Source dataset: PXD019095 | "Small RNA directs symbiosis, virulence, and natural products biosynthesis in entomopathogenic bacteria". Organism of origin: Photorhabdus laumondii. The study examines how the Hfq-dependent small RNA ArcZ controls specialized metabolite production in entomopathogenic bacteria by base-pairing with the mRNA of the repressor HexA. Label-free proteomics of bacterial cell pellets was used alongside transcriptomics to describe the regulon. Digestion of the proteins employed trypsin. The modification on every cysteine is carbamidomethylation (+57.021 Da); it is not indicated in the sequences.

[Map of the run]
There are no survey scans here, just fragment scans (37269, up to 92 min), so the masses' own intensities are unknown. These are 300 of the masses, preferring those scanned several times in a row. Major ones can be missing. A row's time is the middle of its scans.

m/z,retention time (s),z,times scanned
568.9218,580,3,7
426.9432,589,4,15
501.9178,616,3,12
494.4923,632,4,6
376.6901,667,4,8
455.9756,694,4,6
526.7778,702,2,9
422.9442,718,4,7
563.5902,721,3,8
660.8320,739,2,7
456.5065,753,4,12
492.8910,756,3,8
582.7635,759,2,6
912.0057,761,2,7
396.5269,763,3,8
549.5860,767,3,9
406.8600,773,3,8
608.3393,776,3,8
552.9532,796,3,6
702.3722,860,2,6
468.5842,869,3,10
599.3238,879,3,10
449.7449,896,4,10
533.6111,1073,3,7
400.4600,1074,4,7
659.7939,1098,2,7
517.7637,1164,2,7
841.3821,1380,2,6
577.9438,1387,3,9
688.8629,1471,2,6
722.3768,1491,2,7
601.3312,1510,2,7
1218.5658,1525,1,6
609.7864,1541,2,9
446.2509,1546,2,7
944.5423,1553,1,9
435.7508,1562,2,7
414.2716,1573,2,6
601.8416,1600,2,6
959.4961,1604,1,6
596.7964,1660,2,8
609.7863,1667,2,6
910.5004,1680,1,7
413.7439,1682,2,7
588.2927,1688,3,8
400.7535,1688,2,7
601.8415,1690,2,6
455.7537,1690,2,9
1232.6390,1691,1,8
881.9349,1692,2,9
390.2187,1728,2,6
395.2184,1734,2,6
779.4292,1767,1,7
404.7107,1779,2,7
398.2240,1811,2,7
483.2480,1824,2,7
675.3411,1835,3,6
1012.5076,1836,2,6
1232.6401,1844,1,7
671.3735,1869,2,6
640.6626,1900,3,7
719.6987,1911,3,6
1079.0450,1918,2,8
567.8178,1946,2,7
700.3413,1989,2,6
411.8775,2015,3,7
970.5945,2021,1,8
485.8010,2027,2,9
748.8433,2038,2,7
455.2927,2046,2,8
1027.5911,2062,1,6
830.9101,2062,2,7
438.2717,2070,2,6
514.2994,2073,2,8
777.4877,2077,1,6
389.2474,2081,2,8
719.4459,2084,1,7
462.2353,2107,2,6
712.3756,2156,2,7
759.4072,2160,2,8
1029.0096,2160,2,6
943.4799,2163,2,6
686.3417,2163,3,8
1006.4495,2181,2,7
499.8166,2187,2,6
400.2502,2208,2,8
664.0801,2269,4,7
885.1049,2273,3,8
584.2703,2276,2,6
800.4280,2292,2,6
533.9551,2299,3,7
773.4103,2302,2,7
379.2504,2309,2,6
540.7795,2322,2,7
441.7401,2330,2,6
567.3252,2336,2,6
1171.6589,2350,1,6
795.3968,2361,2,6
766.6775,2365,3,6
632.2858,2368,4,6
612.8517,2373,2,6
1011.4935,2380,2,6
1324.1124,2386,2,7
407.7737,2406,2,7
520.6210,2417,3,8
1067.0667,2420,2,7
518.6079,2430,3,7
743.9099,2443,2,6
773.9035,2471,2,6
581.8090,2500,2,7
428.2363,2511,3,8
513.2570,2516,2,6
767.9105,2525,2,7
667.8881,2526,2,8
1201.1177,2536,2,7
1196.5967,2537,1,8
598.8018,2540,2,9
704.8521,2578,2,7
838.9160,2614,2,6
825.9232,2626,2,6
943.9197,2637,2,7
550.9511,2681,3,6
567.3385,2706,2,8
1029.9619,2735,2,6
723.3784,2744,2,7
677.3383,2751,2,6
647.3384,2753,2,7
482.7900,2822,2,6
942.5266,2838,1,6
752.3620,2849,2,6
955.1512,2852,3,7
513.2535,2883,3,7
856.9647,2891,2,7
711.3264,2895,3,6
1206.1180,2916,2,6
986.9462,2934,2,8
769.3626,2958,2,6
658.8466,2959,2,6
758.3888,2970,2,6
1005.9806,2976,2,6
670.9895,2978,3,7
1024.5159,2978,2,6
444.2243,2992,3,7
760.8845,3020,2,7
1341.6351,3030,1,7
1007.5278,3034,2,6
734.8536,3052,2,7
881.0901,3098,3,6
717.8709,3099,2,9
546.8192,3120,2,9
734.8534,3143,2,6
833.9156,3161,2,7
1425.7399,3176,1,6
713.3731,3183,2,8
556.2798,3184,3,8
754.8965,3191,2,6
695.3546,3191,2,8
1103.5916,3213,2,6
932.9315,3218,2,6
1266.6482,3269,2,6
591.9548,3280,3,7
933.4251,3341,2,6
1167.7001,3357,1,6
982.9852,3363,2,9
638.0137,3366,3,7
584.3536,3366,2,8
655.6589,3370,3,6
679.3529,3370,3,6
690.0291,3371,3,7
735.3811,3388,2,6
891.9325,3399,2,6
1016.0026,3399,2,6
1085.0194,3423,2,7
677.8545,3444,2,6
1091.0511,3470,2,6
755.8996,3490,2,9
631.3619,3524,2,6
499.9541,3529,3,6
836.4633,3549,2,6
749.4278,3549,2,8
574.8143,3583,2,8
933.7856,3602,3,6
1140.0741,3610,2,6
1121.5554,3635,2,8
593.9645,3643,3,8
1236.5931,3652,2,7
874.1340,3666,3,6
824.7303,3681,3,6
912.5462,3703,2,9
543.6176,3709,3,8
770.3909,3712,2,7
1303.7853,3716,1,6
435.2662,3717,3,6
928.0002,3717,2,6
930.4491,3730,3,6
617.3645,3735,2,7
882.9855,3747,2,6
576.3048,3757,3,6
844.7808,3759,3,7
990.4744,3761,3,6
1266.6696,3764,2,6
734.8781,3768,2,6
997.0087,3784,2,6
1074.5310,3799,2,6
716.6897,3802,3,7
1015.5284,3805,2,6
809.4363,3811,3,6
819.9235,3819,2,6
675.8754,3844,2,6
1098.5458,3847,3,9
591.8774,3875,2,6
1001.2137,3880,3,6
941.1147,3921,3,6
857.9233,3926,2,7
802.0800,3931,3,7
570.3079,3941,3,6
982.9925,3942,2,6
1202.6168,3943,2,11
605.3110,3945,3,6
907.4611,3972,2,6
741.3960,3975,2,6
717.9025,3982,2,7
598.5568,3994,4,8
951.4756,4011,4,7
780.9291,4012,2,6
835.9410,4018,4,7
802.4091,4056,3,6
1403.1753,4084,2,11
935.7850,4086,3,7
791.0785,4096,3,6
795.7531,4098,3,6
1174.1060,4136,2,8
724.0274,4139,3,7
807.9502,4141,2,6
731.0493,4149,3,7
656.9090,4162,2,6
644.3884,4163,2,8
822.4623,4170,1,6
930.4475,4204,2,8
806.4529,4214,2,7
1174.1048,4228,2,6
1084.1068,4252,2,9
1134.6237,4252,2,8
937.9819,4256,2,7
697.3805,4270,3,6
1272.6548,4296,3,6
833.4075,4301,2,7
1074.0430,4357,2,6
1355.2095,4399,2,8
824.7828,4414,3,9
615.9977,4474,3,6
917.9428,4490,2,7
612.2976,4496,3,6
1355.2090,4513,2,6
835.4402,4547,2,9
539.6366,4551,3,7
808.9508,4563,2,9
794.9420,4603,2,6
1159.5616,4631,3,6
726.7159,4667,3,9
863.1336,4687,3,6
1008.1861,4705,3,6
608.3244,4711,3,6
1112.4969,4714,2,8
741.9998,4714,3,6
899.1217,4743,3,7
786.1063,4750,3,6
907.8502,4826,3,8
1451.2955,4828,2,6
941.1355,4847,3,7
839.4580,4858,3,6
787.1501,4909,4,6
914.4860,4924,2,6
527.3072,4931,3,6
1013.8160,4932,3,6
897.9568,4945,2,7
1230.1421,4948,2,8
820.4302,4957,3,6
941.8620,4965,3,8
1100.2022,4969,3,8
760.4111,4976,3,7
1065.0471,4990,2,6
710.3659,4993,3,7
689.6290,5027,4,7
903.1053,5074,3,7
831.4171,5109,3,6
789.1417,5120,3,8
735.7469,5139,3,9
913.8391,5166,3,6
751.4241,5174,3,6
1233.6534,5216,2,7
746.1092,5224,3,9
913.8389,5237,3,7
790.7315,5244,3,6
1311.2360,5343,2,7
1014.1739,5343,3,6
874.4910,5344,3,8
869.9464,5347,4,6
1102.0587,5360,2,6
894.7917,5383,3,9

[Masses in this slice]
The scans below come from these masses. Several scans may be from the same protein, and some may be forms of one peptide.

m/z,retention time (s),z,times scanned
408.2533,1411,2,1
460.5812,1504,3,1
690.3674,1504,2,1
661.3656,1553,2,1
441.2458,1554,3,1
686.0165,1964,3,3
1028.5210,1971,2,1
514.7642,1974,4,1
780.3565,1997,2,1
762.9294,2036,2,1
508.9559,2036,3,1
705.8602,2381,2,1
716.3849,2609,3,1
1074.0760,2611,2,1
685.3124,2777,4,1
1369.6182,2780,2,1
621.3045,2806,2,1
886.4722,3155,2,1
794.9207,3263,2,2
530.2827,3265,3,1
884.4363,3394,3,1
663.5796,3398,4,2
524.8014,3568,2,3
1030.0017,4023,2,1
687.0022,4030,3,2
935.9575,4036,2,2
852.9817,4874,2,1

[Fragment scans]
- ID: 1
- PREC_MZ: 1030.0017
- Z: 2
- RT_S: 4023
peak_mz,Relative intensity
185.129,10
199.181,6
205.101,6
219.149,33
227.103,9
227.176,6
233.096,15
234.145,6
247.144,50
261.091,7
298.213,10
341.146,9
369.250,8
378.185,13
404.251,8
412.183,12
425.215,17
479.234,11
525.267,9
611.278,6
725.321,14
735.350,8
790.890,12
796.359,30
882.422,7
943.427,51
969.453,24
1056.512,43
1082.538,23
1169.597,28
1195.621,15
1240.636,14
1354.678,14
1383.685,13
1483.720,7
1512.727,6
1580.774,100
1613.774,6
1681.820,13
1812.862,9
Likeliest peptide: FVMTPENALLFANADSYR [almost certain]
Matched peaks:
199.181 internal LL-CO
205.101 internal MT-CO
219.149 a2
227.103 internal PE
227.176 internal LL
233.096 internal MT
247.144 b2
298.213 internal ALL
341.146 internal PEN
378.185 b3
412.183 internal PENA
425.215 y3
479.234 b4
525.267 internal PENAL
611.278 y5
725.321 y6
790.890 y14²⁺
796.359 y7
943.427 y8
1056.512 y9
1169.597 y10
1240.636 y11
1354.678 y12
1483.720 y13
1580.774 y14
1681.820 y15
1812.862 y16
Likely also present: ALMETEGMIISFTDDGISK (2+, m/z 1029.50): b2 185.129, y2 234.145, y4 404.251, y7 735.350, y8 882.422, y9 969.453, y10 1082.538, y11 1195.621, y13 1383.685, y14 1512.727, y15 1613.774

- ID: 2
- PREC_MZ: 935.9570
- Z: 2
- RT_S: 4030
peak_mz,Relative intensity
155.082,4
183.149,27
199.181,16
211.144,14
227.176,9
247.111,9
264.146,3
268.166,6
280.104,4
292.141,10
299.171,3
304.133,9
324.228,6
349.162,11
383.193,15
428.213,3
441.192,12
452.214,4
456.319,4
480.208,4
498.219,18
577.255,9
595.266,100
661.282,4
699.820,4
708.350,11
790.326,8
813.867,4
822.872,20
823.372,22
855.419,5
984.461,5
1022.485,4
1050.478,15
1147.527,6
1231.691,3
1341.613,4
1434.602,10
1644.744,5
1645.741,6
Likeliest peptide: LLPLGDDYEFIPGHGPM [almost certain]
Matched peaks:
155.082 internal PG
183.149 internal LP-CO
199.181 a2
211.144 internal LP
227.176 b2
247.111 y2
268.166 internal PLG
292.141 internal PGH
304.133 y3
324.228 b3
349.162 internal PGHG
383.193 internal PLGD
428.213 y8²⁺
441.192 y4
498.219 y5
595.266 y6
661.282 internal PLGDDY
708.350 y7
813.867 y15-H2O²⁺
822.872 y15²⁺
823.372 y15²⁺ M+1
855.419 y8
984.461 y9
1147.527 y10
1434.602 y13
1644.744 y15
1645.741 y15 M+1

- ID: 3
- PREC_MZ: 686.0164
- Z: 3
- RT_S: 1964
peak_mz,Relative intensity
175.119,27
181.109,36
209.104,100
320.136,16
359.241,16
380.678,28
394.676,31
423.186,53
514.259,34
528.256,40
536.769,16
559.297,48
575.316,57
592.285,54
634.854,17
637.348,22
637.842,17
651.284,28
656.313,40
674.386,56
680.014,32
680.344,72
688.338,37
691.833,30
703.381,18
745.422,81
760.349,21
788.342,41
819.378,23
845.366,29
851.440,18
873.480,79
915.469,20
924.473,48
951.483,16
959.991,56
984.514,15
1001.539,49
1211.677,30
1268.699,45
Likeliest peptide: HAEQQGHGPLQQAVSEIAR [almost certain]
Matched peaks:
175.119 y1
181.109 a2
209.104 b2
320.136 b3-H2O
359.241 y3
394.676 b7²⁺
423.186 b8²⁺
528.256 b10²⁺
575.316 y5
592.285 b11²⁺
634.854 y12²⁺
651.284 b6
656.313 b12²⁺
674.386 y6
680.014 precursor-H2O³⁺
680.344 precursor-NH3³⁺
691.833 b13²⁺
703.381 y13²⁺
745.422 y7
760.349 a7
788.342 b7
845.366 b8
851.440 y16-NH3²⁺
873.480 y8
915.469 y17-H2O²⁺
924.473 y17²⁺
951.483 y18-NH3²⁺
959.991 y18²⁺
984.514 y9-NH3
1001.539 y9
1211.677 y11
1268.699 y12

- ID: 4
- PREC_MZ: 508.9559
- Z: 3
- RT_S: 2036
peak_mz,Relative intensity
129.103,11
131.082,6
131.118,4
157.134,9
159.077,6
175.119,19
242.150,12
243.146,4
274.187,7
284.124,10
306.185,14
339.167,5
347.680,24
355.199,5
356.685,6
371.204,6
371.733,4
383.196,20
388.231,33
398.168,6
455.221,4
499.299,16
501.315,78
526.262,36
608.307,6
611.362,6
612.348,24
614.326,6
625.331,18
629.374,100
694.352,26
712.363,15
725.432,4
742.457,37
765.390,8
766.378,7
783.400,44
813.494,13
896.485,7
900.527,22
Likeliest peptide: KNPDAVSALQLNVR [almost certain]
Matched peaks:
131.082 internal SA-CO
159.077 internal SA
175.119 y1
242.150 internal LQ
243.146 b2
274.187 y2
284.124 internal PDA
347.680 b7-H2O²⁺
356.685 b7²⁺
371.204 y3-NH3
371.733 y6²⁺
383.196 b8-H2O²⁺
388.231 y3
398.168 internal NPDA
455.221 b4
501.315 y4
526.262 b5
608.307 b6-NH3
612.348 y5-NH3
625.331 b6
629.374 y5
694.352 b7-H2O
712.363 b7
725.432 y6-NH3
742.457 y6
765.390 b8-H2O
766.378 b8-NH3
783.400 b8
813.494 y7
896.485 b9
900.527 y8

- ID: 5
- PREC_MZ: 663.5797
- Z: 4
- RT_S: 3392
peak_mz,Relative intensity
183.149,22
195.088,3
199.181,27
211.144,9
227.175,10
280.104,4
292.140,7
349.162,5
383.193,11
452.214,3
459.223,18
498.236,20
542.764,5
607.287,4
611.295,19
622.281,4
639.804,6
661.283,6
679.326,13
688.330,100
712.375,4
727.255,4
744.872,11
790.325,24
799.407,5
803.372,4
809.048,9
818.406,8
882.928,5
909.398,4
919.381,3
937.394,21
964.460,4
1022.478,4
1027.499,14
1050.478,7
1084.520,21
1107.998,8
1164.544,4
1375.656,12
Compared with scan 2, the neutral mass is about 780.39 Da heavier. Recurring here: that scan's b2. Moved by the same mass, divided by the ion's charge: that scan's y2 to 1027.499 (y9 here), y3 to 1084.520 (y10 here), y6 to 1375.656 (y13 here), y8²⁺ to 818.406 (y15²⁺ here).
Likeliest peptide: LLPLGDDYEFIPGHGPMSTLGHER [almost certain]
Matched peaks:
183.149 internal LP-CO
195.088 internal GH
199.181 a2
211.144 internal LP
227.175 b2
292.140 internal PGH
349.162 internal PGHG
383.193 internal PLGD
459.223 y13³⁺
542.764 y10²⁺
611.295 y11²⁺
639.804 y12²⁺
661.283 internal PLGDDY
679.326 y13-H2O²⁺
688.330 y13²⁺
712.375 y6
744.872 y14²⁺
799.407 y7
809.048 y22³⁺
818.406 y15²⁺
882.928 y16²⁺
964.460 y17²⁺
1027.499 y9
1084.520 y10
1107.998 y20²⁺
1164.544 y21²⁺
1375.656 y13

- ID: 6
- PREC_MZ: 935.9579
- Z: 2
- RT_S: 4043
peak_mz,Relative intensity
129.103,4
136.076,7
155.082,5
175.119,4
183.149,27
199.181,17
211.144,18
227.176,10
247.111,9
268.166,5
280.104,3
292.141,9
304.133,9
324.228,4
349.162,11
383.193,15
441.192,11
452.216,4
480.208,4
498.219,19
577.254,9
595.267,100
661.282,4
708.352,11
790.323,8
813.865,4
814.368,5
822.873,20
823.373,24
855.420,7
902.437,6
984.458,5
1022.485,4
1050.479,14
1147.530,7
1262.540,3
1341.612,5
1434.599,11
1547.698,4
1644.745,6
Same precursor as scan 2 and at about the same time. Recurring here: scan 2's y6, y7, y8, y9, y10, y13, y15 and y15²⁺.
Likeliest peptide: LLPLGDDYEFIPGHGPM [almost certain]
Matched peaks:
136.076 imm(Y)
155.082 internal PG
183.149 internal LP-CO
199.181 a2
211.144 internal LP
227.176 b2
247.111 y2
268.166 internal PLG
292.141 internal PGH
304.133 y3
324.228 b3
349.162 internal PGHG
383.193 internal PLGD
441.192 y4
498.219 y5
595.267 y6
661.282 internal PLGDDY
708.352 y7
813.865 y15-H2O²⁺
814.368 y15-H2O²⁺ M+1
822.873 y15²⁺
823.373 y15²⁺ M+1
855.420 y8
984.458 y9
1147.530 y10
1262.540 y11
1434.599 y13
1547.698 y14
1644.745 y15

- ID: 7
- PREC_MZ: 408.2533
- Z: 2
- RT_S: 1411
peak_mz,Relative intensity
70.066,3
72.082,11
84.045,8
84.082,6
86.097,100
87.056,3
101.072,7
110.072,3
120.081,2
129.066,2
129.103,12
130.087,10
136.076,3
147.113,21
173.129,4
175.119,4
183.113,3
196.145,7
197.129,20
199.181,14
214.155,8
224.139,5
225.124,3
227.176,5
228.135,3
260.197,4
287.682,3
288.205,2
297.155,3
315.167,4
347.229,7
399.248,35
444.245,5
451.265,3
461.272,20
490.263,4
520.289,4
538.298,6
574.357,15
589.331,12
Likeliest peptide: QLINSIK [almost certain]
Matched peaks:
84.045 imm(Q-NH3)
84.082 imm(K-NH3)
86.097 imm(L/I)
87.056 imm(N)
101.072 a1
129.103 y1-H2O
130.087 y1-NH3
147.113 y1
199.181 internal LI-CO
214.155 a2
224.139 b2-H2O
225.124 b2-NH3
227.176 internal LI
228.135 internal IN
260.197 y2
287.682 y5²⁺
297.155 internal INS-H2O
315.167 internal INS
347.229 y3
399.248 precursor-H2O²⁺
444.245 y4-NH3
451.265 b4-H2O
461.272 y4
538.298 b5-H2O
574.357 y5

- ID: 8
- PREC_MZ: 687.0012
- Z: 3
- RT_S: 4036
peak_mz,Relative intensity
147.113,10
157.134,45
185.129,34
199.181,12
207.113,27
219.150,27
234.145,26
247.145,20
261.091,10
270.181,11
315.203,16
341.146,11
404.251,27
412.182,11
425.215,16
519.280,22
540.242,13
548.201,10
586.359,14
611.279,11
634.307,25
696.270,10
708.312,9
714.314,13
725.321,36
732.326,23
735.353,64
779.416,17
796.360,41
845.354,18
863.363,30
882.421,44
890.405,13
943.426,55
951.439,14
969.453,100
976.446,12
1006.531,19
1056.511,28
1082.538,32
Same neutral mass as scan 1, in a different charge state and at about the same time. Recurring here: scan 1's b2, y3, y5, y6, y7, y8 and y9.
Likeliest peptide: FVMTPENALLFANADSYR [almost certain]
Matched peaks:
219.150 a2
247.145 b2
341.146 internal PEN
412.182 internal PENA
425.215 y3
540.242 y4
611.279 y5
725.321 y6
796.360 y7
890.405 b8
943.426 y8
1056.511 y9
Likely also present: ALMETEGMIISFTDDGISK (3+, m/z 686.67): y1 147.113, b2 185.129, y2 234.145, y4 404.251, y5 519.280, y6 634.307, b7 732.326, y7 735.353, b8 863.363, y8 882.421, y9 969.453, b9 976.446, y10 1082.538

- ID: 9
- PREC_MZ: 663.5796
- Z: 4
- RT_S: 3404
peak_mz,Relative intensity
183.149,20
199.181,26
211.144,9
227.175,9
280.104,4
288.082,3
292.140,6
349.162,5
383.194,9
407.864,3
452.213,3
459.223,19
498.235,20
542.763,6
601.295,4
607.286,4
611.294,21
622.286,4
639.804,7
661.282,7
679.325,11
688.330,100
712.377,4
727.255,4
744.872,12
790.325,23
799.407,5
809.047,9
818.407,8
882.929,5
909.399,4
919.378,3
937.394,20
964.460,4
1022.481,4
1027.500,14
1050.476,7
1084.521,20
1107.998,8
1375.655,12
The same precursor as scan 5 and at about the same time. The peaks in common include scan 5's y13²⁺, y13³⁺, y14²⁺, y15²⁺, y16²⁺, y17²⁺, y20²⁺ and y22³⁺.
Likeliest peptide: LLPLGDDYEFIPGHGPMSTLGHER [almost certain]
Matched peaks:
183.149 internal LP-CO
199.181 a2
211.144 internal LP
227.175 b2
288.082 internal GDD
292.140 internal PGH
349.162 internal PGHG
383.194 internal PLGD
407.864 y11³⁺
459.223 y13³⁺
542.763 y10²⁺
611.294 y11²⁺
639.804 y12²⁺
661.282 internal PLGDDY
679.325 y13-H2O²⁺
688.330 y13²⁺
712.377 y6
744.872 y14²⁺
799.407 y7
809.047 y22³⁺
818.407 y15²⁺
882.929 y16²⁺
964.460 y17²⁺
1027.500 y9
1084.521 y10
1107.998 y20²⁺
1375.655 y13

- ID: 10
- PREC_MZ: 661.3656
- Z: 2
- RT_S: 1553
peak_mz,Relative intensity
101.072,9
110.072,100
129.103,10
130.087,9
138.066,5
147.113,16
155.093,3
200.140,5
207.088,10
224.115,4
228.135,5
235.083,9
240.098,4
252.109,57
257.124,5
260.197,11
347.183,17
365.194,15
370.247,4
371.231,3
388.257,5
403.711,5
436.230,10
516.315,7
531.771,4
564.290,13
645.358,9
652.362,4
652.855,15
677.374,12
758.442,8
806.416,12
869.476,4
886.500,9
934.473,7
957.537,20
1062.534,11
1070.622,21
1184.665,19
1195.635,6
Likeliest peptide: HNLAQIEQQIK [almost certain]
Matched peaks:
101.072 imm(Q)
110.072 imm(H)
129.103 y1-H2O
130.087 y1-NH3
147.113 y1
200.140 internal NL-CO
224.115 a2
228.135 internal NL
235.083 b2-NH3
252.109 b2
257.124 internal QQ
260.197 y2
347.183 b3-H2O
365.194 b3
370.247 y3-H2O
371.231 y3-NH3
388.257 y3
403.711 b7²⁺
436.230 b4
516.315 y4
531.771 b9²⁺
564.290 b5
645.358 y5
652.362 precursor-H2O²⁺
652.855 precursor-NH3²⁺
677.374 b6
758.442 y6
806.416 b7
869.476 y7-NH3
886.500 y7
934.473 b8
957.537 y8
1062.534 b9
1070.622 y9
1184.665 y10

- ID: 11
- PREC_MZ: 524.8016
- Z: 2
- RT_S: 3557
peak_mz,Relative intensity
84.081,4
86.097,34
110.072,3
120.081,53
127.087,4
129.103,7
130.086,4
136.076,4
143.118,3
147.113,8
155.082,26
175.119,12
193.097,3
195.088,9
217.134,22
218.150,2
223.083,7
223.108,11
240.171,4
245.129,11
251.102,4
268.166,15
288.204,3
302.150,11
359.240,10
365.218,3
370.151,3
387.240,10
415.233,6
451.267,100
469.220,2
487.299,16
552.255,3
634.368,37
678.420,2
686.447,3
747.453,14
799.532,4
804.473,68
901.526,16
Likeliest peptide: FPGLFQALR [almost certain]
Matched peaks:
86.097 imm(L/I)
120.081 imm(F)
127.087 internal PG-CO
155.082 internal PG
175.119 y1
217.134 a2
245.129 b2
268.166 internal PGL
288.204 y2
302.150 b3
359.240 y3
387.240 a4
415.233 b4
451.267 y8²⁺
487.299 y4
634.368 y5
747.453 y6
804.473 y7
901.526 y8

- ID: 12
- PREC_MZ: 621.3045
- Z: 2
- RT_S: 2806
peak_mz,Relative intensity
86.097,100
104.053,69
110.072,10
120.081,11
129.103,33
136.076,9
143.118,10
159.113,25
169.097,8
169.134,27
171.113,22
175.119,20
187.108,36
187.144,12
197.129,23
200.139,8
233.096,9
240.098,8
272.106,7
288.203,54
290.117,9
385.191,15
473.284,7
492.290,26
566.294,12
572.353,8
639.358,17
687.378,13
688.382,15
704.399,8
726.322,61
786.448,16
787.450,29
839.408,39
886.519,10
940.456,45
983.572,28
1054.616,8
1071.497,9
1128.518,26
Likeliest peptide: LGMTICYDLR [almost certain]
Matched peaks:
86.097 imm(L/I)
104.053 imm(M)
136.076 imm(Y)
143.118 a2
171.113 b2
175.119 y1
233.096 internal MT
272.106 internal GMT-H2O
288.203 y2
290.117 internal GMT
385.191 b4-H2O
566.294 y4
726.322 y5
940.456 y7
1071.497 y8
1128.518 y9
Likely also present: SVAPVVDVLQGR (2+, m/z 620.36): b2 187.108, y4 473.284, y5 572.353, y6 687.378, y7 786.448

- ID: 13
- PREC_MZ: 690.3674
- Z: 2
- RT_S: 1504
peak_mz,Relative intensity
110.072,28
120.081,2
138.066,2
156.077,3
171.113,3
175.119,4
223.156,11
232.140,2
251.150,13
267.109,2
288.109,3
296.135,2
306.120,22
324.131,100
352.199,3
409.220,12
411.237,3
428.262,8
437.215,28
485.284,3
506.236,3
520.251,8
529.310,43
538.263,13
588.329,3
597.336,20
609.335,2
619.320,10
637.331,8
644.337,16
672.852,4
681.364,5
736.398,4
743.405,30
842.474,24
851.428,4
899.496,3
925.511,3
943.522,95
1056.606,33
Likeliest peptide: GEHITVVDTPVGR [almost certain]
Matched peaks:
110.072 imm(H)
175.119 y1
223.156 internal HI-CO
232.140 y2
251.150 internal HI
267.109 internal EH
296.135 a3
306.120 b3-H2O
324.131 b3
352.199 internal HIT
409.220 a4
411.237 y4-NH3
428.262 y4
437.215 b4
520.251 b5-H2O
529.310 y5
538.263 b5
588.329 y11-H2O²⁺
597.336 y11²⁺
609.335 a6
619.320 b6-H2O
637.331 b6
644.337 y6
681.364 precursor-H2O²⁺
736.398 b7
743.405 y7
842.474 y8
851.428 b8
925.511 y9-H2O
943.522 y9
1056.606 y10

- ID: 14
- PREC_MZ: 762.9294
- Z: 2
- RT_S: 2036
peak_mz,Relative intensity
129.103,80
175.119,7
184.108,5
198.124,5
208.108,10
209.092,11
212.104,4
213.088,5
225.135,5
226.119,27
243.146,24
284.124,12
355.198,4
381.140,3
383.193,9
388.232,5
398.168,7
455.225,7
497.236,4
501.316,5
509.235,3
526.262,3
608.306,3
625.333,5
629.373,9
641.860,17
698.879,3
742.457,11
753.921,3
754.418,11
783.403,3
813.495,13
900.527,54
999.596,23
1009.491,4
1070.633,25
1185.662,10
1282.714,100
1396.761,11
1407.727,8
Same neutral mass as scan 4, at another charge and at about the same time. Shared peaks include that scan's b8, y1, y3, y4, y5, y6, y7 and y8.
Likeliest peptide: KNPDAVSALQLNVR [almost certain]
Matched peaks:
175.119 y1
184.108 internal NP-CO
212.104 internal NP
213.088 internal PD
225.135 b2-H2O
226.119 b2-NH3
243.146 b2
284.124 internal PDA
383.193 internal PDAV
388.232 y3
398.168 internal NPDA
455.225 b4
501.316 y4
509.235 b5-NH3
526.262 b5
608.306 b6-NH3
625.333 b6
629.373 y5
641.860 y12²⁺
698.879 y13²⁺
742.457 y6
753.921 precursor-H2O²⁺
754.418 precursor-NH3²⁺
783.403 b8
813.495 y7
900.527 y8
999.596 y9
1070.633 y10
1185.662 y11
1282.714 y12
1396.761 y13

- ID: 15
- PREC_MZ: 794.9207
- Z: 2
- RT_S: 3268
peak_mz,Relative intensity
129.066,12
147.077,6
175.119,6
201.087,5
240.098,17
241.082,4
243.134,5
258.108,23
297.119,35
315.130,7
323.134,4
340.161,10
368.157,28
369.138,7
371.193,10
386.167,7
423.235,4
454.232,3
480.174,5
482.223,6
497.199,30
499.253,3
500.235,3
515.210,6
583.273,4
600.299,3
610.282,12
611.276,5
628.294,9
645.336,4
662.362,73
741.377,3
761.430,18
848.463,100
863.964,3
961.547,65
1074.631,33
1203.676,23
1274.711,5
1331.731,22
Likeliest peptide: EQGAELISVPAAFTR [almost certain]
Matched peaks:
129.066 internal GA
175.119 y1
201.087 internal AE
240.098 b2-H2O
241.082 b2-NH3
243.134 internal EL
258.108 b2
297.119 b3-H2O
315.130 b3
368.157 b4-H2O
369.138 b4-NH3
371.193 internal GAEL
386.167 b4
423.235 y3
497.199 b5-H2O
515.210 b5
600.299 a6
610.282 b6-H2O
611.276 b6-H2O M+1
628.294 b6
645.336 y6-NH3
662.362 y6
741.377 b7
761.430 y7
848.463 y8
961.547 y9
1074.631 y10
1203.676 y11
1274.711 y12
1331.731 y13

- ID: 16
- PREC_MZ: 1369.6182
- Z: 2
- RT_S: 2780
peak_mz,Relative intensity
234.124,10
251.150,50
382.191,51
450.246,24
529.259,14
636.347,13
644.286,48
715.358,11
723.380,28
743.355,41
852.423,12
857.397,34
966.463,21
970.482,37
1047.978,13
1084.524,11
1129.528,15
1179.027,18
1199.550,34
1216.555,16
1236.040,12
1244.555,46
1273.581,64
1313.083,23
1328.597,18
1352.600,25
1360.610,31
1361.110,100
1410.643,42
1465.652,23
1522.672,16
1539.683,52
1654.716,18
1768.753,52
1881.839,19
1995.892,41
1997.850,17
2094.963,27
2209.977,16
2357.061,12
Likeliest peptide: IHMFDVNINDEHGSYNESSVFQR [almost certain]
Matched peaks:
251.150 b2
382.191 b3
450.246 y3
529.259 b4
636.347 y5
644.286 b5
715.358 a6
723.380 y6
743.355 b6
852.423 y7
857.397 b7
966.463 y8
970.482 b8
1047.978 y18²⁺
1084.524 b9
1129.528 y9
1179.027 y20²⁺
1199.550 b10
1216.555 y10
1236.040 y21-NH3²⁺
1244.555 y21²⁺
1273.581 y11
1313.083 y22²⁺
1328.597 b11
1360.610 precursor-H2O²⁺
1361.110 precursor-NH3²⁺
1410.643 y12
1465.652 b12
1522.672 b13
1539.683 y13
1654.716 y14
1768.753 y15
1881.839 y16
1995.892 y17
1997.850 b17-H2O
2094.963 y18
2209.977 y19
2357.061 y20

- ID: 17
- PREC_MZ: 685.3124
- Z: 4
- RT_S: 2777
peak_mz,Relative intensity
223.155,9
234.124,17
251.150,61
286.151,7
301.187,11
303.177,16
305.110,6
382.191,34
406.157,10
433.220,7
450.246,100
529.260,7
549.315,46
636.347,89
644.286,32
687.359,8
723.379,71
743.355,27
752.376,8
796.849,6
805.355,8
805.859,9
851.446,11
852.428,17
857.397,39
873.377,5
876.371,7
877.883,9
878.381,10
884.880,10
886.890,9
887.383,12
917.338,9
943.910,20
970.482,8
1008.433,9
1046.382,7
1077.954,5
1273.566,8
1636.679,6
The same neutral mass as scan 16, at another charge and at about the same time. Shared peaks include scan 16's b5, b6, b7, b8, y3, y5, y6 and y7.
Likeliest peptide: IHMFDVNINDEHGSYNESSVFQR [almost certain]
Matched peaks:
223.155 a2
251.150 b2
286.151 y2-NH3
303.177 y2
382.191 b3
433.220 y3-NH3
450.246 y3
529.260 b4
549.315 y4
636.347 y5
644.286 b5
723.379 y6
743.355 b6
796.849 b14-NH3²⁺
805.355 b14²⁺
805.859 b14²⁺ M+1
852.428 y7
857.397 b7
876.371 y15-NH3²⁺
877.883 b15-H2O²⁺
878.381 b15-NH3²⁺
884.880 y15²⁺
886.890 b15²⁺
887.383 b15²⁺ M+1
943.910 b16²⁺
970.482 b8
1008.433 b17²⁺

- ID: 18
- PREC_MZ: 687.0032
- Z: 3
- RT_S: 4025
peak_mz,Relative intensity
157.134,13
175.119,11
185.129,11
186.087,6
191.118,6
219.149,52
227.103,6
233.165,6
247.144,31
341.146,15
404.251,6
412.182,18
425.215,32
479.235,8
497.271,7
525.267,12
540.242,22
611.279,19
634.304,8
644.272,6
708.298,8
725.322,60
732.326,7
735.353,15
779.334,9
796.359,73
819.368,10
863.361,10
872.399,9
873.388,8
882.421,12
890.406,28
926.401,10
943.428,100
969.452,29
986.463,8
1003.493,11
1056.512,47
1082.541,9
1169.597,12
Same neutral mass as scan 1, at another charge and at about the same time. The peaks in common include scan 1's b4, y3, y5, y6, y7, y8, y9 and y10.
Likeliest peptide: FVMTPENALLFANADSYR [almost certain]
Matched peaks:
175.119 y1
186.087 internal NA
219.149 a2
227.103 internal PE
247.144 b2
341.146 internal PEN
412.182 internal PENA
425.215 y3
479.235 b4
525.267 internal PENAL
540.242 y4
611.279 y5
708.298 y6-NH3
725.322 y6
779.334 y7-NH3
796.359 y7
819.368 b7
872.399 b8-H2O
873.388 b8-NH3
890.406 b8
926.401 y8-NH3
943.428 y8
986.463 b9-NH3
1003.493 b9
1056.512 y9
1169.597 y10
Likely also present: ALMETEGMIISFTDDGISK (3+, m/z 686.67): b2 185.129, y4 404.251, y6 634.304, b7 732.326, y7 735.353, b8 863.361, y8 882.421, y9 969.452, y10 1082.541

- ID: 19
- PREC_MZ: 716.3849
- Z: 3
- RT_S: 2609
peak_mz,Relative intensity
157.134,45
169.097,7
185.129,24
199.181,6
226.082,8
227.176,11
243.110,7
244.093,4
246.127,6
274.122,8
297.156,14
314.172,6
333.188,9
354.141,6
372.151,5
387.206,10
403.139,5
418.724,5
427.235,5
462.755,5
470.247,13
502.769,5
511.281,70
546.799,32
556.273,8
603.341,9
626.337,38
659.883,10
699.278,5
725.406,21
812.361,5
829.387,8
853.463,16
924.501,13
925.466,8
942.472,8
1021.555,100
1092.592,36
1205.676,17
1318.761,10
Likeliest peptide: AIENQCILLAPAQVGVHGTR [almost certain]
Matched peaks:
157.134 a2
169.097 internal AP
185.129 b2
199.181 internal IL-CO
226.082 internal EN-H2O
227.176 internal IL
243.110 internal NQ
244.093 internal EN
246.127 internal CI-CO
274.122 internal CI
297.156 internal PAQ
314.172 b3
333.188 y3
354.141 internal ENQ-H2O
372.151 internal ENQ
387.206 internal CIL
403.139 internal NQC
418.724 y8-NH3²⁺
427.235 y8²⁺
462.755 y9²⁺
470.247 y4
502.769 y10-NH3²⁺
511.281 y10²⁺
546.799 y11²⁺
556.273 b5
603.341 y12²⁺
626.337 y6
659.883 y13²⁺
699.278 b6-NH3
725.406 y7
812.361 b7-NH3
829.387 b7
853.463 y8
924.501 y9
942.472 b8
1021.555 y10
1092.592 y11
1205.676 y12
1318.761 y13

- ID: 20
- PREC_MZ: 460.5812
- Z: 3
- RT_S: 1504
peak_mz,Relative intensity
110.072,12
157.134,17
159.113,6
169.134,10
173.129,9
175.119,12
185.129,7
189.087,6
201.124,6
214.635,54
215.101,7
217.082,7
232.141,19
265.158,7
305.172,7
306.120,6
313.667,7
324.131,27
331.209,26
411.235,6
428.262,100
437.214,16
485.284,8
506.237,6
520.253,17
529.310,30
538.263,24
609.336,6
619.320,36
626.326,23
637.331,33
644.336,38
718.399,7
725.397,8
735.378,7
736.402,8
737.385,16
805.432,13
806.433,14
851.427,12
Same neutral mass as scan 13, in a different charge state and at about the same time. The peaks in common include that scan's b6, b7, b8, y1, y2, y4, y5 and y6.
Likeliest peptide: GEHITVVDTPVGR [almost certain]
Matched peaks:
110.072 imm(H)
173.129 internal TV-CO
175.119 y1
189.087 internal DT-CO
201.124 internal TV
214.635 y4²⁺
215.101 internal VD
217.082 internal DT
232.141 y2
265.158 y5²⁺
306.120 b3-H2O
313.667 y6-H2O²⁺
324.131 b3
331.209 y3
411.235 y4-NH3
428.262 y4
437.214 b4
520.253 b5-H2O
529.310 y5
538.263 b5
609.336 a6
619.320 b6-H2O
626.326 y6-H2O
637.331 b6
644.336 y6
725.397 y7-H2O
736.402 b7
851.427 b8

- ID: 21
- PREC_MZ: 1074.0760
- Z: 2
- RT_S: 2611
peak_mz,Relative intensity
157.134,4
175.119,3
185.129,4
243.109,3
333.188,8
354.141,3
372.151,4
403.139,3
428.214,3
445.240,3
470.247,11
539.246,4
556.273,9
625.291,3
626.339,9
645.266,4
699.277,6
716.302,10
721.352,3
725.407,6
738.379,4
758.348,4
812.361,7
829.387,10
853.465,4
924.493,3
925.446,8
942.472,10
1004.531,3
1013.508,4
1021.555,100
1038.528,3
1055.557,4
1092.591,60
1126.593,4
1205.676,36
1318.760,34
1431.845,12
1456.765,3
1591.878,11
The same neutral mass as scan 19, in a different charge state and at about the same time. The peaks in common include scan 19's y6, y7, y8, y9, y10, y11, y12 and y13.
Likeliest peptide: AIENQCILLAPAQVGVHGTR [almost certain]
Matched peaks:
157.134 a2
175.119 y1
185.129 b2
243.109 internal NQ
333.188 y3
354.141 internal ENQ-H2O
372.151 internal ENQ
403.139 internal NQC
428.214 b4
470.247 y4
539.246 b5-NH3
556.273 b5
626.339 y6
699.277 b6-NH3
716.302 b6
725.407 y7
812.361 b7-NH3
829.387 b7
853.465 y8
924.493 y9
925.446 b8-NH3
942.472 b8
1004.531 y10-NH3
1021.555 y10
1055.557 b9
1092.591 y11
1126.593 b10
1205.676 y12
1318.760 y13
1431.845 y14
1591.878 y15

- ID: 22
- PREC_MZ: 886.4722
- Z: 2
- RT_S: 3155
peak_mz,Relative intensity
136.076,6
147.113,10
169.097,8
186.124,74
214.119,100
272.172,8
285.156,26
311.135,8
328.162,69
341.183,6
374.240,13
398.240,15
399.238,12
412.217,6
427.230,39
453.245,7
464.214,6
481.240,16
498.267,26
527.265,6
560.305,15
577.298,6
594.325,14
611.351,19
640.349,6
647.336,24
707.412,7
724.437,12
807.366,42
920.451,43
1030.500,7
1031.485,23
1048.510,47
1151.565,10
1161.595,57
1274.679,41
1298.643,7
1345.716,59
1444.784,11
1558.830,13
Likeliest peptide: NVNVALLQLCSGENIK [almost certain]
Matched peaks:
147.113 y1
186.124 a2
214.119 b2
285.156 internal NVA
311.135 b3-NH3
328.162 b3
374.240 y3
398.240 internal NVAL
399.238 a4
427.230 b4
481.240 b5-NH3
498.267 b5
560.305 y5
594.325 b6-NH3
611.351 b6
647.336 y6
707.412 b7-NH3
724.437 b7
807.366 y7
920.451 y8
1030.500 y9-H2O
1031.485 y9-NH3
1048.510 y9
1161.595 y10
1274.679 y11
1345.716 y12
1444.784 y13
1558.830 y14

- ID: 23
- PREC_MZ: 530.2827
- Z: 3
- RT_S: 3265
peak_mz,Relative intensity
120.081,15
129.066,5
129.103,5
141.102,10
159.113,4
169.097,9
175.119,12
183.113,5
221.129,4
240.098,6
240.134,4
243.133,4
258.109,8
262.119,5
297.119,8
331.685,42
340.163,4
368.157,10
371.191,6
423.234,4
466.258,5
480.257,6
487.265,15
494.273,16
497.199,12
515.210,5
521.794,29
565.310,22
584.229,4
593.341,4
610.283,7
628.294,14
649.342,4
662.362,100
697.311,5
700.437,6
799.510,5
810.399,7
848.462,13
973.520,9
The same neutral mass as scan 15, at another charge and at about the same time. The peaks in common include scan 15's b2, b5, b6, y1, y3, y6 and y8.
Likeliest peptide: EQGAELISVPAAFTR [almost certain]
Matched peaks:
120.081 imm(F)
129.066 internal GA
141.102 internal PA-CO
169.097 internal PA
175.119 y1
240.098 b2-H2O
240.134 internal PAA
243.133 internal EL
258.109 b2
297.119 b3-H2O
331.685 y6²⁺
368.157 b4-H2O
371.191 internal GAEL
423.234 y3
487.265 y14³⁺
494.273 y4
497.199 b5-H2O
515.210 b5
565.310 y5
593.341 y11-H2O²⁺
610.283 b6-H2O
628.294 b6
662.362 y6
810.399 b8-H2O
848.462 y8

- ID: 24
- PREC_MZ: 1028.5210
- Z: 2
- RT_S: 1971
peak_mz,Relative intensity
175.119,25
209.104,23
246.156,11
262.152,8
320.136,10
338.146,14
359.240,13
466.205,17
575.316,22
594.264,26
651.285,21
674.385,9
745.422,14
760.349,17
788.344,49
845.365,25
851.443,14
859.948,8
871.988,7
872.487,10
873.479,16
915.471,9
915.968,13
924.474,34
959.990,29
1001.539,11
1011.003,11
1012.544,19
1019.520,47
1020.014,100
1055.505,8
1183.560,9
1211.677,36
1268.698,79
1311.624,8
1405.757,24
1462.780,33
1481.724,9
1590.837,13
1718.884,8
The same neutral mass as scan 3, at another charge and at about the same time. Recurring here: scan 3's y6, y7, y8, y9, y11, y12, y17²⁺ and y18²⁺.
Likeliest peptide: HAEQQGHGPLQQAVSEIAR [almost certain]
Matched peaks:
175.119 y1
209.104 b2
246.156 y2
320.136 b3-H2O
338.146 b3
359.240 y3
466.205 b4
575.316 y5
594.264 b5
651.285 b6
674.385 y6
745.422 y7
760.349 a7
788.344 b7
845.365 b8
851.443 y16-NH3²⁺
859.948 y16²⁺
873.479 y8
915.471 y17-H2O²⁺
915.968 y17-NH3²⁺
924.474 y17²⁺
959.990 y18²⁺
1001.539 y9
1019.520 precursor-H2O²⁺
1020.014 precursor-NH3²⁺
1055.505 b10
1183.560 b11
1211.677 y11
1268.698 y12
1311.624 b12
1405.757 y13
1462.780 y14
1481.724 b14
1590.837 y15
1718.884 y16

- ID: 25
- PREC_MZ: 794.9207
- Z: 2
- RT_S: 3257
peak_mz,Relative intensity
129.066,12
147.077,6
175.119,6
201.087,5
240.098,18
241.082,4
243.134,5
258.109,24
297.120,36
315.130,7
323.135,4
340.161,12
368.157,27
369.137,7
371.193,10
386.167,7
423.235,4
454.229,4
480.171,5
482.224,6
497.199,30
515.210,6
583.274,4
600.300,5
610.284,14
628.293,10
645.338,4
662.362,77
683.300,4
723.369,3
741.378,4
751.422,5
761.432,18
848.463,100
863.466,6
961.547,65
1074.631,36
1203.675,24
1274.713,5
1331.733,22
Same precursor as scan 15 and at about the same time. Recurring here: scan 15's y6, y7, y8, y9, y10, y11, y12 and y13.
Likeliest peptide: EQGAELISVPAAFTR [almost certain]
Matched peaks:
129.066 internal GA
175.119 y1
201.087 internal AE
240.098 b2-H2O
241.082 b2-NH3
243.134 internal EL
258.109 b2
297.120 b3-H2O
315.130 b3
368.157 b4-H2O
369.137 b4-NH3
371.193 internal GAEL
386.167 b4
423.235 y3
497.199 b5-H2O
515.210 b5
600.300 a6
610.284 b6-H2O
628.293 b6
645.338 y6-NH3
662.362 y6
723.369 b7-H2O
741.378 b7
761.432 y7
848.463 y8
961.547 y9
1074.631 y10
1203.675 y11
1274.713 y12
1331.733 y13

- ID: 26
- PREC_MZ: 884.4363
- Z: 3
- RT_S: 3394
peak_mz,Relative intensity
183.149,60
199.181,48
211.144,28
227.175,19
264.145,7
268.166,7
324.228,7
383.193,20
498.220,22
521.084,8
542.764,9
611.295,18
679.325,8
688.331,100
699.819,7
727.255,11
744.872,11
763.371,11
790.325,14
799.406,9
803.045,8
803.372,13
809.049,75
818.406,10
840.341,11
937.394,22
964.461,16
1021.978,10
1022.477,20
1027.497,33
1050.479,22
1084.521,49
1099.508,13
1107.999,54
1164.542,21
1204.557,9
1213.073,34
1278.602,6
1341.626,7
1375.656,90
Same neutral mass as scan 9, at another charge and at about the same time. The peaks in common include scan 9's y11²⁺, y13, y13²⁺, y14²⁺, y15²⁺, y17²⁺, y20²⁺ and y22³⁺.
Likeliest peptide: LLPLGDDYEFIPGHGPMSTLGHER [almost certain]
Matched peaks:
183.149 internal LP-CO
199.181 a2
211.144 internal LP
227.175 b2
268.166 internal PLG
324.228 b3
383.193 internal PLGD
498.220 internal PLGDD
542.764 y10²⁺
611.295 y11²⁺
679.325 y13-H2O²⁺
688.331 y13²⁺
744.872 y14²⁺
799.406 y7
809.049 y22³⁺
818.406 y15²⁺
964.461 y17²⁺
1021.978 y18²⁺
1022.477 y18²⁺ M+1
1027.497 y9
1084.521 y10
1107.999 y20²⁺
1164.542 y21²⁺
1204.557 y11-NH3
1213.073 y22²⁺
1278.602 y12
1375.656 y13

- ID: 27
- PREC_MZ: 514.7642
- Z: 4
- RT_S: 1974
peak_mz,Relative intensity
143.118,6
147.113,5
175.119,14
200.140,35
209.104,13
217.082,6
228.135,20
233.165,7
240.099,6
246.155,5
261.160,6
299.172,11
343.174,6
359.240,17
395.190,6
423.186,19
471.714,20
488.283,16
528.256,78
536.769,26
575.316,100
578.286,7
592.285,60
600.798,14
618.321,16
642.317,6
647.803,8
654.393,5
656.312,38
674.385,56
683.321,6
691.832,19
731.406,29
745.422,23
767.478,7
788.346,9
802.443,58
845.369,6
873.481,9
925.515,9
The same neutral mass as scan 24, at another charge and at about the same time. Recurring here: that scan's b8, y1, y2, y3, y5, y6, y7 and y8.
Likeliest peptide: HAEQQGHGPLQQAVSEIAR [almost certain]
Matched peaks:
175.119 y1
209.104 b2
217.082 internal SE
246.155 y2
359.240 y3
395.190 b11³⁺
423.186 b8²⁺
471.714 b9²⁺
488.283 y4
528.256 b10²⁺
575.316 y5
592.285 b11²⁺
647.803 b12-NH3²⁺
656.312 b12²⁺
674.385 y6
683.321 b13-NH3²⁺
691.832 b13²⁺
745.422 y7
788.346 b7
845.369 b8
873.481 y8
Likely also present: NLALNIESR (2+, m/z 515.29): b2 228.135, b3 299.172, y5 618.321, y6 731.406, y7 802.443

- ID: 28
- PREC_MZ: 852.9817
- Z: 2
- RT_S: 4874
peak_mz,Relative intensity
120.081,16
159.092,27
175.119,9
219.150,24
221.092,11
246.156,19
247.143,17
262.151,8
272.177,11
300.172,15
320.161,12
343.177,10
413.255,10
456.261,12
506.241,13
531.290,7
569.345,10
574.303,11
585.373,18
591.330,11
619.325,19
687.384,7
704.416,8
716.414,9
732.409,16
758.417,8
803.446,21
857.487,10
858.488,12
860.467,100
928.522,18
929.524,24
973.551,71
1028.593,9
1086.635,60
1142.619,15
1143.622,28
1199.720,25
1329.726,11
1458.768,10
Likeliest peptide: YGVWLLIGSMPLISR [almost certain]
Matched peaks:
159.092 imm(W)
175.119 y1
221.092 b2
262.151 y2
272.177 internal WL-CO
300.172 internal WL
320.161 b3
343.177 internal GVW
413.255 internal WLL
456.261 internal GVWL
506.241 b4
585.373 y5
591.330 a5
619.325 b5
704.416 a6
716.414 y6
732.409 b6
803.446 y7
860.467 y8
973.551 y9
1086.635 y10
1199.720 y11
Likely also present: FVESVDVAVNLGIDAR (2+, m/z 852.45): y2 246.156, b2 247.143, y5 531.290, y7 758.417, y8 857.487, y9 928.522, y11 1142.619, b14 1458.768

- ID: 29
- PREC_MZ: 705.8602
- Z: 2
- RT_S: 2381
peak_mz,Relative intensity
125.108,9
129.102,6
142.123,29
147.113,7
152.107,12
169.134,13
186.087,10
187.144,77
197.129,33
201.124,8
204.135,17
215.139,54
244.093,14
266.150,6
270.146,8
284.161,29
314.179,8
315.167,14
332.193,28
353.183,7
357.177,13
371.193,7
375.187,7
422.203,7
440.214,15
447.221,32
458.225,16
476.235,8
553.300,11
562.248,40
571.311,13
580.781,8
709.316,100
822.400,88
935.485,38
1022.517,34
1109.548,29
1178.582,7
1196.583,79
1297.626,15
Likeliest peptide: LTSSSLLFDDQGK [almost certain]
Matched peaks:
129.102 y1-H2O
147.113 y1
186.087 internal QG
187.144 a2
197.129 b2-H2O
201.124 internal SL
204.135 y2
215.139 b2
244.093 internal DQ
284.161 b3-H2O
314.179 y3-H2O
315.167 y3-NH3
332.193 y3
371.193 b4-H2O
375.187 internal SSSL
447.221 y4
458.225 b5-H2O
476.235 b5
562.248 y5
571.311 b6-H2O
709.316 y6
822.400 y7
935.485 y8
1022.517 y9
1109.548 y10
1178.582 y11-H2O
1196.583 y11
1297.626 y12

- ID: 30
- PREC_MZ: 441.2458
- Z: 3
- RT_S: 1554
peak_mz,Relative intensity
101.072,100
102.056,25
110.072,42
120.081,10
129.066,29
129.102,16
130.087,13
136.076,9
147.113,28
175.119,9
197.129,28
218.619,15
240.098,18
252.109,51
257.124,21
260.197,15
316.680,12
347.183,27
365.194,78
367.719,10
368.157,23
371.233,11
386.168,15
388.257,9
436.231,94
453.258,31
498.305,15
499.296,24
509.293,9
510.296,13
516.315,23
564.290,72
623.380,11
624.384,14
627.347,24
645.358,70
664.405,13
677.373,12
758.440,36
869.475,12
Same neutral mass as scan 10, in a different charge state and at about the same time. Recurring here: that scan's b5, b6, y1, y2, y3, y4, y5 and y6.
Likeliest peptide: HNLAQIEQQIK [almost certain]
Matched peaks:
101.072 imm(Q)
102.056 imm(E)
110.072 imm(H)
129.102 y1-H2O
130.087 y1-NH3
147.113 y1
218.619 b4²⁺
252.109 b2
257.124 internal QQ
260.197 y2
347.183 b3-H2O
365.194 b3
368.157 internal EQQ-H2O
371.233 y3-NH3
386.168 internal EQQ
388.257 y3
436.231 b4
498.305 y4-H2O
516.315 y4
564.290 b5
627.347 y5-H2O
645.358 y5
677.373 b6
758.440 y6
869.475 y7-NH3

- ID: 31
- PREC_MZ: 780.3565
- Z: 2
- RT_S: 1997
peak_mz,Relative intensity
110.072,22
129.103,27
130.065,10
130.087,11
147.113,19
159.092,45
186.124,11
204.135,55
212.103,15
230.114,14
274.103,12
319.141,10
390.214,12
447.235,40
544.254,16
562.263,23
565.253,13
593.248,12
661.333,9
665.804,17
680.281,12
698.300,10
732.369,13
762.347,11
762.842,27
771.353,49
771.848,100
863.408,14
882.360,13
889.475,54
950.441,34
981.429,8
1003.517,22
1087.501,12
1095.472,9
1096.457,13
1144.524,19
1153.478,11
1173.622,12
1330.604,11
Likeliest peptide: QTWGHSMAVDGWGK [almost certain]
Matched peaks:
110.072 imm(H)
129.103 y1-H2O
130.087 y1-NH3
147.113 y1
159.092 imm(W)
186.124 y2-H2O
204.135 y2
212.103 b2-H2O
230.114 b2
390.214 y3
447.235 y4
544.254 y10²⁺
562.263 y5
593.248 b5-NH3
661.333 y6
665.804 y12²⁺
680.281 b6-NH3
698.300 b13-H2O²⁺
732.369 y7
771.353 precursor-H2O²⁺
771.848 precursor-NH3²⁺
863.408 y8
882.360 b8-NH3
950.441 y9
981.429 b9-NH3
1087.501 y10
1095.472 b10-H2O
1096.457 b10-NH3
1144.524 y11
1153.478 b11-NH3
1330.604 y12

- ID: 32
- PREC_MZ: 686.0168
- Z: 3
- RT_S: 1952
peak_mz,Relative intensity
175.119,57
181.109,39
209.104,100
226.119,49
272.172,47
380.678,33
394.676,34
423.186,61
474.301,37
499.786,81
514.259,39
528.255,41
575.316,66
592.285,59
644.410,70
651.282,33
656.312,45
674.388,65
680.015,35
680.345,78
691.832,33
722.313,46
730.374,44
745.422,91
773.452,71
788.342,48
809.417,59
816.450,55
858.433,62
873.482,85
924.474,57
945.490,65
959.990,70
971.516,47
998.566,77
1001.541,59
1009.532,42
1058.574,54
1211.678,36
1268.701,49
The same neutral mass as scan 27, in a different charge state and at about the same time. The peaks in common include that scan's b11²⁺, b12²⁺, b13²⁺, y1, y5, y6, y7 and y8.
Likeliest peptide: HAEQQGHGPLQQAVSEIAR [almost certain]
Matched peaks:
175.119 y1
181.109 a2
209.104 b2
394.676 b7²⁺
423.186 b8²⁺
528.255 b10²⁺
575.316 y5
592.285 b11²⁺
651.282 b6
656.312 b12²⁺
674.388 y6
680.015 precursor-H2O³⁺
680.345 precursor-NH3³⁺
691.832 b13²⁺
745.422 y7
788.342 b7
873.482 y8
924.474 y17²⁺
959.990 y18²⁺
1001.541 y9
1211.678 y11
1268.701 y12

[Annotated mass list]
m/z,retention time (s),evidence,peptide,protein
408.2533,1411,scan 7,QLINSIK,MBL fold metallo-hydrolase (A0A6L9JKT5)
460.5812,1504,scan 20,GEHITVVDTPVGR,Carbon-nitrogen hydrolase family protein (A0A6L9JUK4)
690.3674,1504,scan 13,GEHITVVDTPVGR,Carbon-nitrogen hydrolase family protein (A0A6L9JUK4)
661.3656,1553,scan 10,HNLAQIEQQIK,Carbon-nitrogen hydrolase family protein (A0A6L9JUK4)
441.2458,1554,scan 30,HNLAQIEQQIK,Carbon-nitrogen hydrolase family protein (A0A6L9JUK4)
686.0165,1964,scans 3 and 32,HAEQQGHGPLQQAVSEIAR,Carbon-nitrogen hydrolase family protein (A0A6L9JUK4)
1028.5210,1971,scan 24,HAEQQGHGPLQQAVSEIAR,Carbon-nitrogen hydrolase family protein (A0A6L9JUK4)
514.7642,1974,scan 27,HAEQQGHGPLQQAVSEIAR,Carbon-nitrogen hydrolase family protein (A0A6L9JUK4)
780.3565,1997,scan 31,QTWGHSMAVDGWGK,Carbon-nitrogen hydrolase family protein (A0A6L9JUK4)
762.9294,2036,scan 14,KNPDAVSALQLNVR,Carbon-nitrogen hydrolase family protein (A0A6L9JUK4)
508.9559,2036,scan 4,KNPDAVSALQLNVR,Carbon-nitrogen hydrolase family protein (A0A6L9JUK4)
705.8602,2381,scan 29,LTSSSLLFDDQGK,Carbon-nitrogen hydrolase family protein (A0A6L9JUK4)
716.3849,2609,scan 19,AIENQCILLAPAQVGVHGTR,Carbon-nitrogen hydrolase family protein (A0A6L9JUK4)
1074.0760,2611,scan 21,AIENQCILLAPAQVGVHGTR,Carbon-nitrogen hydrolase family protein (A0A6L9JUK4)
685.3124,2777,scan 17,IHMFDVNINDEHGSYNESSVFQR,Carbon-nitrogen hydrolase family protein (A0A6L9JUK4)
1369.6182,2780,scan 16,IHMFDVNINDEHGSYNESSVFQR,Carbon-nitrogen hydrolase family protein (A0A6L9JUK4)
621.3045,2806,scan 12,LGMTICYDLR,Carbon-nitrogen hydrolase family protein (A0A6L9JUK4)
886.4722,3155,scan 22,NVNVALLQLCSGENIK,Carbon-nitrogen hydrolase family protein (A0A6L9JUK4)
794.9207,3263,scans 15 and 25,EQGAELISVPAAFTR,Carbon-nitrogen hydrolase family protein (A0A6L9JUK4)
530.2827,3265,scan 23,EQGAELISVPAAFTR,Carbon-nitrogen hydrolase family protein (A0A6L9JUK4)
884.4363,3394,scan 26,LLPLGDDYEFIPGHGPMSTLGHER,MBL fold metallo-hydrolase (A0A6L9JKT5)
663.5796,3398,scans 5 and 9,LLPLGDDYEFIPGHGPMSTLGHER,MBL fold metallo-hydrolase (A0A6L9JKT5)
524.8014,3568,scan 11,FPGLFQALR,Carbon-nitrogen hydrolase family protein (A0A6L9JUK4)
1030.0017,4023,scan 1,FVMTPENALLFANADSYR,Carbon-nitrogen hydrolase family protein (A0A6L9JUK4)
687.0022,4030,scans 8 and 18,FVMTPENALLFANADSYR,Carbon-nitrogen hydrolase family protein (A0A6L9JUK4)
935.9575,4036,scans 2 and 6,LLPLGDDYEFIPGHGPM,MBL fold metallo-hydrolase (A0A6L9JKT5)
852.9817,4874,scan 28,YGVWLLIGSMPLISR,Carbon-nitrogen hydrolase family protein (A0A6L9JUK4)

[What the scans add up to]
- Scans 1, 3, 4, 8, 10, 11, 12, 13, 14, 15, 16, 17, 18, 19, 20, 21, 22, 23, 24, 25, 27, 28, 29, 30, 31 and 32: 14 peptides of Carbon-nitrogen hydrolase family protein (GPY51_21835, A0A6L9JUK4). These scans cover residues 3-29, 37-54, 56-74, 76-90, 96-108, 116-185, 200-233 and 237-250 of its 285 residues.
- Scans 2, 5, 6, 7, 9 and 26: 3 peptides of MBL fold metallo-hydrolase (GPY51_00355, A0A6L9JKT5). These scans cover residues 170-176 and 179-202 of its 215 residues.